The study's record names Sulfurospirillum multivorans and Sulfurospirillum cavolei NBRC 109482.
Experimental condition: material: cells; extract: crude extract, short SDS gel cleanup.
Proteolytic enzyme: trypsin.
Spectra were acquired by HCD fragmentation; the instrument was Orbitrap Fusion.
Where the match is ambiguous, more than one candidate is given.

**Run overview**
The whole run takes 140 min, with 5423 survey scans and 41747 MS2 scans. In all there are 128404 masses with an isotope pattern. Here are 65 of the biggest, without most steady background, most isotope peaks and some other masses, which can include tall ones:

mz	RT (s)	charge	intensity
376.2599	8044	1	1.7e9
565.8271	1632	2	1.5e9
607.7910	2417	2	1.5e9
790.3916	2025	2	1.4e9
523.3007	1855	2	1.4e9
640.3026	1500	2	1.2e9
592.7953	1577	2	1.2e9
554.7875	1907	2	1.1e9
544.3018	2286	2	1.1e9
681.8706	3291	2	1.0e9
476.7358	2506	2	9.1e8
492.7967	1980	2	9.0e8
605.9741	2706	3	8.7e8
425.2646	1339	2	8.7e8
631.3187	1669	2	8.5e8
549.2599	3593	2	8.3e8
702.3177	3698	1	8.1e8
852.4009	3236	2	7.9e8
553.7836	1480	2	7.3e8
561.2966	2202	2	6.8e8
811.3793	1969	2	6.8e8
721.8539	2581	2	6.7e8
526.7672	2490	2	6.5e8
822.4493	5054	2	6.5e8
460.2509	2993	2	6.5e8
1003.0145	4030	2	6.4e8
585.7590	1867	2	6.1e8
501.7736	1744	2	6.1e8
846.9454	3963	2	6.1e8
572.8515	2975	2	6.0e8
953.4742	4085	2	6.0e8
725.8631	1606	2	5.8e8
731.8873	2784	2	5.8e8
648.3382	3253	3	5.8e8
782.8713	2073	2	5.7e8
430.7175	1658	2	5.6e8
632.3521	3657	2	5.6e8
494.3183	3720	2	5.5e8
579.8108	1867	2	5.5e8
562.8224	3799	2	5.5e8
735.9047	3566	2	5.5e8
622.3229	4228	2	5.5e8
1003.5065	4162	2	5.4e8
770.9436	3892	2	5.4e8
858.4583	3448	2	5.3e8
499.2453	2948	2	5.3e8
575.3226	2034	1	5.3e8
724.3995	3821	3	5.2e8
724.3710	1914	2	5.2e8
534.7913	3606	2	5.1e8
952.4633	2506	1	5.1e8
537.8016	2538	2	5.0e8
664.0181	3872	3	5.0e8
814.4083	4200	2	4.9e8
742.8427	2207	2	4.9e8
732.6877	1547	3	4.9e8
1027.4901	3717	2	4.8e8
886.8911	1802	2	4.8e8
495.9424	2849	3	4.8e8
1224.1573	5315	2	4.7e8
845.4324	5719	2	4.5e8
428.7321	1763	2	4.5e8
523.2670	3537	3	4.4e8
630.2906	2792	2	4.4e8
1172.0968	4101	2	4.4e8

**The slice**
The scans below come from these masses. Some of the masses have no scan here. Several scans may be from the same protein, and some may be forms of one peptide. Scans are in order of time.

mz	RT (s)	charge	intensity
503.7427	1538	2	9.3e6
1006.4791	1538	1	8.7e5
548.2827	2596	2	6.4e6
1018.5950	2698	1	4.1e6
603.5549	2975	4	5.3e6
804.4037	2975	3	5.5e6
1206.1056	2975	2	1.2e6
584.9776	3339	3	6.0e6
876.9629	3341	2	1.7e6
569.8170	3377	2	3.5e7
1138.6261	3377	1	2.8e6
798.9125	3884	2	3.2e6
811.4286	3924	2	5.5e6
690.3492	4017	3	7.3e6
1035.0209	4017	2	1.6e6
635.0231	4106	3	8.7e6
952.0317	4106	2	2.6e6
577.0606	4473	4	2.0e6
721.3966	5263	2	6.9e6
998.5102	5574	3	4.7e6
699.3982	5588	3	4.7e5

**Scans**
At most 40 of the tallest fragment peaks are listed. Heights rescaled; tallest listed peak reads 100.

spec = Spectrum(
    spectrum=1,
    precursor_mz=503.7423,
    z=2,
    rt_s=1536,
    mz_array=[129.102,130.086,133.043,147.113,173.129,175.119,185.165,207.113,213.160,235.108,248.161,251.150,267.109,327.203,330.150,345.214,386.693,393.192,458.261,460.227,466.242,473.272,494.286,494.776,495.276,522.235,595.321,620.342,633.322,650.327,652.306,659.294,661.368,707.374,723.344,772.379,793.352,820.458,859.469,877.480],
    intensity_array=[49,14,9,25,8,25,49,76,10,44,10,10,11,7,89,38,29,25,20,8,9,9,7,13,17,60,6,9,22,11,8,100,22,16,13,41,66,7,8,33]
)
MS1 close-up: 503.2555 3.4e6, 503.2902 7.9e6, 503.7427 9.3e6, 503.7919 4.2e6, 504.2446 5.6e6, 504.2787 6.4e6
Marked peaks:
175.119 → y1
393.192 → y3
522.235 → y4
659.294 → y5
330.150 → y5^2
772.379 → y6
386.693 → y6^2
460.227 → y7^2
235.108 → b2
207.113 → a2
251.150 → int IH
267.109 → int HE
Putative peptide: SFIHESMR
Conf.: 99%
Protein: Citrate synthase (cisY, A0AA86DZI5)
Probably mixed in: KGLSFGAPTK, charge 2, m/z 503.29; its peaks: y1 147.113, y2 248.161, y3 345.214, y5 473.272, y6 620.342, b7 661.368, y7 707.374, y8 820.458, b9 859.469, y9 877.480

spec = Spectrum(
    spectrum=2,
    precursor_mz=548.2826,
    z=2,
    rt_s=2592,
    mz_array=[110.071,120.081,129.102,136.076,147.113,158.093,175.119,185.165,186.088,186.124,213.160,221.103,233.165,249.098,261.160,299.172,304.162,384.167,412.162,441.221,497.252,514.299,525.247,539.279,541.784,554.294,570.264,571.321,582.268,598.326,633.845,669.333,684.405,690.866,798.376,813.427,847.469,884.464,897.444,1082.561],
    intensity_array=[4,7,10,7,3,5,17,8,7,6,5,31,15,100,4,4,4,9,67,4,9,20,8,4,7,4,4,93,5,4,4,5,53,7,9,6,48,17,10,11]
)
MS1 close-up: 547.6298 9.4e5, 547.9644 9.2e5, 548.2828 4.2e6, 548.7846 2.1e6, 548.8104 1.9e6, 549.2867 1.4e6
Marked peaks:
175.119 → y1
304.162 → y2
514.299 → y4
571.321 → y5
684.405 → y6
847.469 → y7
249.098 → b2
412.162 → b3
525.247 → b4
582.268 → b5
158.093 → y1-NH3
554.294 → y5-NH3
221.103 → a2
384.167 → a3
497.252 → a4
539.279 → precursor-H2O^2
110.071 → imm(H)
136.076 → imm(Y)
Putative peptide: [Gln->pyro-Glu]-QHYLGPLER
Conf.: 99%
Protein: Citrate synthase (cisY, A0AA86DZI5)
Probably mixed in: LFNAIGKVEVEHER, charge 3, m/z 547.63; its peaks: b2 261.160, y3 441.221, y4 570.264, y5 669.333, y6 798.376, y7 897.444, y9 1082.561

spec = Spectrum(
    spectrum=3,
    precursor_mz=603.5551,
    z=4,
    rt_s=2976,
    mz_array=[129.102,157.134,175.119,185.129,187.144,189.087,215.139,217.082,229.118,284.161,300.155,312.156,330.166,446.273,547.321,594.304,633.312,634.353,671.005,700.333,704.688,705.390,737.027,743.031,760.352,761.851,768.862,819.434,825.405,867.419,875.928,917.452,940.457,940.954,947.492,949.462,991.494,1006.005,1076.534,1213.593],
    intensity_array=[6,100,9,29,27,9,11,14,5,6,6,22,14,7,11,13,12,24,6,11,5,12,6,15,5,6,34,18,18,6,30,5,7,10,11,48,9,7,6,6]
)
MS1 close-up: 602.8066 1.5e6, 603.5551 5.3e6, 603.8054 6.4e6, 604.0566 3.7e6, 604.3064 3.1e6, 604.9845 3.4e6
Marked peaks:
175.119 → y1
446.273 → y4
547.321 → y5
634.353 → y6
705.390 → y7
819.434 → y8
947.492 → y9
1076.534 → y10
1213.593 → y11
700.333 → y13^2
768.862 → y14^2
825.405 → y15^2
875.928 → y16^2
949.462 → y17^2
633.312 → y17^3
1006.005 → y18^2
671.005 → y18^3
704.688 → y19^3
743.031 → y20^3
185.129 → b2
300.155 → b3
760.352 → y14-NH3^2
867.419 → y16-NH3^2
940.457 → y17-H2O^2
940.954 → y17-NH3^2
157.134 → a2
187.144 → int TI-CO
189.087 → int ST
215.139 → int TI
217.082 → int DT
229.118 → int LD
312.156 → int LDT-H2O
330.166 → int LDT
Putative peptide: ALDTIFTLHADHEQNASTTAVR
Conf.: 99%
Protein: Citrate synthase (cisY, A0AA86DZI5)

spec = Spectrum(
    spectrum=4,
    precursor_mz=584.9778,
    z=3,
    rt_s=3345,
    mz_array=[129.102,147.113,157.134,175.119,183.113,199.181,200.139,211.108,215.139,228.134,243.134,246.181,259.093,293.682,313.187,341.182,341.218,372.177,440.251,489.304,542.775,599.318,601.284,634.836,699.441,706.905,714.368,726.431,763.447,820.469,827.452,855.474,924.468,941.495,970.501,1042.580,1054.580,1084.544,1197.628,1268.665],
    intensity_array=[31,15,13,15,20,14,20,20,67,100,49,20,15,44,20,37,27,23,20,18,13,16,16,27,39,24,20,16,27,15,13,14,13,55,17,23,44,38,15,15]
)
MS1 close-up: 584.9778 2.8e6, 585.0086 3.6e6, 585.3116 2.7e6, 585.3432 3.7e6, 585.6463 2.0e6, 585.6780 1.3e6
Marked peaks:
175.119 → y1
726.431 → y5
855.474 → y6
970.501 → y7
1084.544 → y8
542.775 → y8^2
1197.628 → y9
599.318 → y9^2
1268.665 → y10
634.836 → y10^2
243.134 → b2
372.177 → b3
200.139 → y3-NH3^2
215.139 → a2
Putative peptide: IEEIALNDEYFIKR
Conf.: 99%
Protein: Citrate synthase (cisY, A0AA86DZI5)
Probably mixed in: LNIIEKDDILPSGVVK, charge 3, m/z 585.01; its peaks: y1 147.113, b2 228.134, y2 246.181, b3 341.218, y5 489.304, y7 699.441, b8 941.495, y10 1042.580, b9 1054.580

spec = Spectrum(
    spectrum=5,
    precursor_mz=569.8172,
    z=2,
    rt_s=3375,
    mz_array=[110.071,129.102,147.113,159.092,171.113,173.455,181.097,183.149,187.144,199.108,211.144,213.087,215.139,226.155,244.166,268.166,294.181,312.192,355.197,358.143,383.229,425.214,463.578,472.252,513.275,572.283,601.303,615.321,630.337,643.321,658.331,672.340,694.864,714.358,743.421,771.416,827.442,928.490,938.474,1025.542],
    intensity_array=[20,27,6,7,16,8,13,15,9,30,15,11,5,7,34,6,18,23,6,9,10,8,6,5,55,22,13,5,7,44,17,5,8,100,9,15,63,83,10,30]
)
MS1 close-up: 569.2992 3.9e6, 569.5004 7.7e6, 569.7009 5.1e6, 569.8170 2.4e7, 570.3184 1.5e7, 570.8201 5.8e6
Marked peaks:
425.214 → y3
572.283 → y4
643.321 → y5
714.358 → y6
827.442 → y7
928.490 → y8
1025.542 → y9
513.275 → y9^2
211.144 → b2
312.192 → b3
294.181 → b3-H2O
183.149 → a2
171.113 → int PT-CO
181.097 → int PT-H2O
187.144 → int TI-CO
199.108 → int PT
215.139 → int TI
383.229 → int PTIA
Putative peptide: IPTIAAFSYR
Conf.: 99%
Protein: Citrate synthase (cisY, A0AA86DZI5)

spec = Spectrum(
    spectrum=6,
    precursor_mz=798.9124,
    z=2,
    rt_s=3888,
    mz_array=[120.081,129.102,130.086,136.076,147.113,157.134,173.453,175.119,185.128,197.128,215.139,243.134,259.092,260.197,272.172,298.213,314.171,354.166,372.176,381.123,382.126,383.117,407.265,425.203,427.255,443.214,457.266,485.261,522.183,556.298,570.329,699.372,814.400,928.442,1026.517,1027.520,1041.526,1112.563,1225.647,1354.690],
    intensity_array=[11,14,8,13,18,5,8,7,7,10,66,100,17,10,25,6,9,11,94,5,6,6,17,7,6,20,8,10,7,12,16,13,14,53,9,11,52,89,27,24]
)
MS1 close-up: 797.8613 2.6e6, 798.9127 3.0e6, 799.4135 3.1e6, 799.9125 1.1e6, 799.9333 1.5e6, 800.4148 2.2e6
Compared with scan 4, the neutral mass is about 156.10 Da lighter. Recurring here: that scan's b2 and b3. Moved by the same mass: scan 4's y5 to 570.329 (y4 here), y6 to 699.372 (y5 here), y7 to 814.400 (y6 here), y8 to 928.442 (y7 here), y9 to 1041.526 (y8 here).
Marked peaks:
147.113 → y1
260.197 → y2
407.265 → y3
570.329 → y4
699.372 → y5
814.400 → y6
928.442 → y7
1041.526 → y8
1112.563 → y9
1225.647 → y10
1354.690 → y11
243.134 → b2
372.176 → b3
485.261 → b4
556.298 → b5
129.102 → y1-H2O
130.086 → y1-NH3
354.166 → b3-H2O
215.139 → a2
457.266 → a4
157.134 → int IA-CO
185.128 → int IA
259.092 → int EE
298.213 → int IAL
314.171 → int EIA
427.255 → int EIAL
443.214 → int EEIA
522.183 → int NDEY
120.081 → imm(F)
136.076 → imm(Y)
Putative peptide: IEEIALNDEYFIK
Conf.: 99%
Protein: Citrate synthase (cisY, A0AA86DZI5)

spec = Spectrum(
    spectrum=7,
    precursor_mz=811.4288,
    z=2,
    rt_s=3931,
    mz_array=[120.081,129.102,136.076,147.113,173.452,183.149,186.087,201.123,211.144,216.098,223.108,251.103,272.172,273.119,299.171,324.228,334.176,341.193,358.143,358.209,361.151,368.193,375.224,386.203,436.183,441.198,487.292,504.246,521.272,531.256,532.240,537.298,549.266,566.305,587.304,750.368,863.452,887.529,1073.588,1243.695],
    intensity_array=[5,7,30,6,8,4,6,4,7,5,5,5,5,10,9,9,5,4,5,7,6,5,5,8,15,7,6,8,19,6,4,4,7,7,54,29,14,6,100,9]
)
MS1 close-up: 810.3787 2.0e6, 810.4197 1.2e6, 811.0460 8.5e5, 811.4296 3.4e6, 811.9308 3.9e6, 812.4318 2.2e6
Marked peaks:
147.113 → y1
375.224 → y3
587.304 → y5
750.368 → y6
863.452 → y7
1073.588 → y9
537.298 → y9^2
1243.695 → y11
251.103 → b2
436.183 → b4
549.266 → b5
129.102 → y1-H2O
361.151 → b3-H2O
531.256 → b5-H2O
532.240 → b5-NH3
223.108 → a2
521.272 → a5
183.149 → int LP-CO
186.087 → int QG
211.144 → int LP
216.098 → int SQ
273.119 → int SQG
299.171 → int QGL
324.228 → int LPI
386.203 → int SQGL
441.198 → int PDLD
487.292 → int PIIY
136.076 → imm(Y)
Putative peptide: YSQGLPIIYPDLDK
Conf.: 99%
Protein: Citrate synthase (cisY, A0AA86DZI5)

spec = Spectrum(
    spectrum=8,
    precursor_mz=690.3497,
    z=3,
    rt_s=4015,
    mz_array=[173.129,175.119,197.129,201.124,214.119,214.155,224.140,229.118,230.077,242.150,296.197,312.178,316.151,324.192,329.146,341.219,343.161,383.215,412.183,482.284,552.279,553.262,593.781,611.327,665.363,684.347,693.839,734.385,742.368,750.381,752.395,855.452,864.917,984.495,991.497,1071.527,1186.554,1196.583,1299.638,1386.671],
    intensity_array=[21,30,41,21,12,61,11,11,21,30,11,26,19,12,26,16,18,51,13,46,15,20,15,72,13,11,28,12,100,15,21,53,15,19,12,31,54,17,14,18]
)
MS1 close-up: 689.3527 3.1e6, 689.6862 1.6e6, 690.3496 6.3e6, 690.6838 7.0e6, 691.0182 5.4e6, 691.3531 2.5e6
Marked peaks:
175.119 → y1
312.178 → y2
383.215 → y3
482.284 → y4
611.327 → y5
742.368 → y6
855.452 → y7
984.495 → y8
1071.527 → y9
1186.554 → y10
593.781 → y10^2
1299.638 → y11
1386.671 → y12
693.839 → y12^2
750.381 → y13^2
864.917 → y15^2
242.150 → b2
341.219 → b3
224.140 → b2-H2O
324.192 → b3-NH3
552.279 → b5-H2O
553.262 → b5-NH3
665.363 → b6-H2O
752.395 → b7-H2O
1196.583 → b11-H2O
214.155 → a2
684.347 → precursor-H2O^3
173.129 → int LS-CO
201.124 → int LS
214.119 → int VN
229.118 → int DL
230.077 → int ND
316.151 → int DLS
329.146 → int VND
343.161 → int NDL
Putative peptide: QLVNDLSIDSELMEVAHR
Conf.: 99%
Protein: Citrate synthase (cisY, A0AA86DZI5)

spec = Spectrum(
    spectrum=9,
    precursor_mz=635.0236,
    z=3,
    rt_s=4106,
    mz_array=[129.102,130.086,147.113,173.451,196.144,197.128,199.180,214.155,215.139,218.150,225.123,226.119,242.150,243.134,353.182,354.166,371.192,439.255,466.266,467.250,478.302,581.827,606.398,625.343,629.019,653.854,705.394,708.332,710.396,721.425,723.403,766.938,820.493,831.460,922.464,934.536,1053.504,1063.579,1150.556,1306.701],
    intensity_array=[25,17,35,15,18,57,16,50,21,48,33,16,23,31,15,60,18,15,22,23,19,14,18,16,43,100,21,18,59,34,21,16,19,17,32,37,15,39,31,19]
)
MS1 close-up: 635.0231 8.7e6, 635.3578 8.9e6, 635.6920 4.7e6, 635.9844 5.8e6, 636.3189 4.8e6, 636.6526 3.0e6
Marked peaks:
147.113 → y1
218.150 → y2
478.302 → y4
606.398 → y5
721.425 → y6
820.493 → y7
934.536 → y8
1063.579 → y9
581.827 → y10^2
625.343 → y11^2
1306.701 → y12
653.854 → y12^2
710.396 → y13^2
766.938 → y14^2
831.460 → y15^2
242.150 → b2
371.192 → b3
129.102 → y1-H2O
130.086 → y1-NH3
225.123 → b2-NH3
353.182 → b3-H2O
354.166 → b3-NH3
466.266 → b4-H2O
467.250 → b4-NH3
723.403 → b7-H2O
214.155 → a2
629.019 → precursor-H2O^3
215.139 → int LE-CO
243.134 → int LE
Putative peptide: QLELIGSVENVDKFIAK
Conf.: 99%
Protein: Citrate synthase (cisY, A0AA86DZI5)
Probably mixed in: TQLQDAVPMTLEQEFR, charge 3, m/z 635.98; its peaks: y5 708.332, y7 922.464, y8 1053.504, y9 1150.556

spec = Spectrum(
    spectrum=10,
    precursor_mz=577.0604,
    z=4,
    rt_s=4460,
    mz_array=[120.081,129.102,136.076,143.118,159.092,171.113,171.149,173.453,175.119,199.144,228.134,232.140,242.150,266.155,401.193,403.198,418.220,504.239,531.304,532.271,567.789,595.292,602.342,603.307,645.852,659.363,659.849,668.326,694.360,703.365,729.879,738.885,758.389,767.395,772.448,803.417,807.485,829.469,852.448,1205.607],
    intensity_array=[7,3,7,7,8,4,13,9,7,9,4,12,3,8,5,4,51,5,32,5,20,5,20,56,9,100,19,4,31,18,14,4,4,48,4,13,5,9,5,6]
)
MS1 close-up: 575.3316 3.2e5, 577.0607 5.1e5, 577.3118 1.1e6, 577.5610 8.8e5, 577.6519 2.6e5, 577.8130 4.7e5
Marked peaks:
175.119 → y1
232.140 → y2
418.220 → y3
531.304 → y4
266.155 → y4^2
602.342 → y5
659.363 → y6
772.448 → y7
829.469 → y8
199.144 → b2
803.417 → b8
532.271 → b10^2
567.789 → b11^2
1205.607 → b12
603.307 → b12^2
659.849 → b13^2
703.365 → b14^2
738.885 → b15^2
767.395 → b16^2
852.448 → b18^2
401.193 → y3-NH3
694.360 → b14-H2O^2
729.879 → b15-H2O^2
758.389 → b16-H2O^2
171.149 → a2
143.118 → int VA-CO
171.113 → int VA
228.134 → int GIG
242.150 → int AGI
403.198 → int PYAA
136.076 → imm(Y)
159.092 → imm(W)
Putative peptide: VVASTHAHPYAAISAGIGALWGR
Conf.: 99%
Protein: Citrate synthase (cisY, A0AA86DZI5)

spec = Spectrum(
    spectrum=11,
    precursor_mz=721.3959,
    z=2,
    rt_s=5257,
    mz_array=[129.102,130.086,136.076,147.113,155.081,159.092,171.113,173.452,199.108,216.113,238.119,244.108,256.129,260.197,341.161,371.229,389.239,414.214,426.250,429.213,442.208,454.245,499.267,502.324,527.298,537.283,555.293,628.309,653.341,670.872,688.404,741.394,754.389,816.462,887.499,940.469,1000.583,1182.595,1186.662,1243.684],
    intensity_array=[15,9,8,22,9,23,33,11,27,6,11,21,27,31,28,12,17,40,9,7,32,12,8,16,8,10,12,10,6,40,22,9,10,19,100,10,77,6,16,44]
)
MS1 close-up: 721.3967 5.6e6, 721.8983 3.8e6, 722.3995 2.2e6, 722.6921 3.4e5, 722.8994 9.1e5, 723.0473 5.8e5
Marked peaks:
147.113 → y1
260.197 → y2
389.239 → y3
502.324 → y4
688.404 → y5
816.462 → y6
887.499 → y7
1000.583 → y8
1186.662 → y9
1243.684 → y10
670.872 → y11^2
199.108 → b2
256.129 → b3
442.208 → b4
555.293 → b5
754.389 → b7
940.469 → b8
1182.595 → b10
129.102 → y1-H2O
130.086 → y1-NH3
371.229 → y3-H2O
238.119 → b3-H2O
537.283 → b5-H2O
171.113 → a2
414.214 → a4
527.298 → a5
155.081 → int PG
216.113 → int GW-CO
244.108 → int GW
341.161 → int PGW
429.213 → int WLE
454.245 → int PGWI
499.267 → int WIAQ
653.341 → int PGWIAQ
159.092 → imm(W)
Putative peptide: TPGWIAQWLELK
Conf.: 99%
Protein: Citrate synthase (cisY, A0AA86DZI5)

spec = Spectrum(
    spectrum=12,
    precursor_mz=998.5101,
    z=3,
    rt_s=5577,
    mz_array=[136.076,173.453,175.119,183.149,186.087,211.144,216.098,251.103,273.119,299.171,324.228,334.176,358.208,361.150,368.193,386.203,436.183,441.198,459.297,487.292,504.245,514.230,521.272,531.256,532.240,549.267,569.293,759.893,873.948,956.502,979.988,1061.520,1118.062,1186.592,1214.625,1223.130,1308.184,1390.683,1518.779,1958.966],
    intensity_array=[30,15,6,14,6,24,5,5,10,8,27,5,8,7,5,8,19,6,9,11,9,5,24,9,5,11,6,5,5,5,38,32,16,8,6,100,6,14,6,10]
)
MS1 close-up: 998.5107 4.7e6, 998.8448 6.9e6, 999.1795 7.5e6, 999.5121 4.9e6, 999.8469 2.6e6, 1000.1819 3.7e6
Relative to scan 7, this peptide measures about 1371.67 Da heavier. Shared peaks include scan 7's b2, b4 and b5. Shifted by that mass, divided by the ion's charge: scan 7's y1 to 1518.779 (y12 here), y5 to 1958.966 (y16 here), y9^2 to 1223.130 (y20^2 here).
Marked peaks:
175.119 → y1
956.502 → y7
1186.592 → y9
1390.683 → y11
1518.779 → y12
759.893 → y12^2
873.948 → y14^2
1958.966 → y16
979.988 → y16^2
1061.520 → y17^2
1118.062 → y18^2
1223.130 → y20^2
1308.184 → y22^2
251.103 → b2
436.183 → b4
549.267 → b5
1214.625 → y20-NH3^2
361.150 → b3-H2O
531.256 → b5-H2O
532.240 → b5-NH3
521.272 → a5
183.149 → int LP-CO
186.087 → int QG
211.144 → int LP
216.098 → int SQ
273.119 → int SQG
299.171 → int QGL
324.228 → int LPI
386.203 → int SQGL
441.198 → int PDLD
487.292 → int PIIY
504.245 → int ENFL
569.293 → int PDLDK
136.076 → imm(Y)
Putative peptide: YSQGLPIIYPDLDKGFTENFLYMIR
Conf.: 99%
Protein: Citrate synthase (cisY, A0AA86DZI5)

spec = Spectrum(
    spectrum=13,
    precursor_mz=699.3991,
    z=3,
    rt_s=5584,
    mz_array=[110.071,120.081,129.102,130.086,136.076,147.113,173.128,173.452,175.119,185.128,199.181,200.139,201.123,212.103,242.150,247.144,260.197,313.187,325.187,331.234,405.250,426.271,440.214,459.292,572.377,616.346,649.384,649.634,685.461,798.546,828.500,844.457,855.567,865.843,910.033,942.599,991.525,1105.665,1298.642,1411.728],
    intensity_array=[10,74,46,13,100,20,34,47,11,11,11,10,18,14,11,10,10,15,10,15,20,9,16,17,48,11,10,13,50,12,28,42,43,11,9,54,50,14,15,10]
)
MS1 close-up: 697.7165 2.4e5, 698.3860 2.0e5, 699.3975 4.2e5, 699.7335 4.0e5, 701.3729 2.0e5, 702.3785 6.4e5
Marked peaks:
147.113 → y1
260.197 → y2
331.234 → y3
459.292 → y4
572.377 → y5
685.461 → y6
798.546 → y7
855.567 → y8
942.599 → y9
1105.665 → y10
405.250 → b3
616.346 → b5
844.457 → b7
991.525 → b8
1298.642 → b11
1411.728 → b12
129.102 → y1-H2O
130.086 → y1-NH3
185.128 → int AL
212.103 → int PN
242.150 → int LQ
313.187 → int LQA
325.187 → int PNI
426.271 → int ILQA
440.214 → int PNID
120.081 → imm(F)
136.076 → imm(Y)
Putative peptide: KLYPNIDFYSGLILQALK
Conf.: 99%
Protein: Citrate synthase (cisY, A0AA86DZI5)

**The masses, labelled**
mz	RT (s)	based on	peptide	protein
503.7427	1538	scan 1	SFIHESMR	cisY
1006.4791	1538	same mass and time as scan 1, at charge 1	SFIHESMR	cisY
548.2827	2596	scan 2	[Gln->pyro-Glu]-QHYLGPLER	cisY
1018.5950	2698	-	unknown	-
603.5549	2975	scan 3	ALDTIFTLHADHEQNASTTAVR	cisY
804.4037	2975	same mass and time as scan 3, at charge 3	ALDTIFTLHADHEQNASTTAVR	cisY
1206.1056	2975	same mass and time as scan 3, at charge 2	ALDTIFTLHADHEQNASTTAVR	cisY
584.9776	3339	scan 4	IEEIALNDEYFIKR	cisY
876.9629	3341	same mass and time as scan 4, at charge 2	IEEIALNDEYFIKR	cisY
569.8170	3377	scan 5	IPTIAAFSYR	cisY
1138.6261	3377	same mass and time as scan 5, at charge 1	IPTIAAFSYR	cisY
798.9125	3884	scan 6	IEEIALNDEYFIK	cisY
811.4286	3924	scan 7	YSQGLPIIYPDLDK	cisY
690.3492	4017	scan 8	QLVNDLSIDSELMEVAHR	cisY
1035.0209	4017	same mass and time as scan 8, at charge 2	QLVNDLSIDSELMEVAHR	cisY
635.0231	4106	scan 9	QLELIGSVENVDKFIAK	cisY
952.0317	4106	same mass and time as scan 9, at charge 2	QLELIGSVENVDKFIAK	cisY
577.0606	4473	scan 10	VVASTHAHPYAAISAGIGALWGR	cisY
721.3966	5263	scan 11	TPGWIAQWLELK	cisY
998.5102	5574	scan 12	YSQGLPIIYPDLDKGFTENFLYMIR	cisY
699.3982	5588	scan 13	KLYPNIDFYSGLILQALK	cisY

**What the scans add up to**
- Scans 1, 2, 3, 4, 5, 6, 7, 8, 9, 10, 11, 12 and 13: 13 peptides of Citrate synthase (cisY, A0AA86DZI5). These scans cover residues 114-121, 171-205, 221-265, 277-293, 327-376, 391-402 and 414-422 of its 428 residues.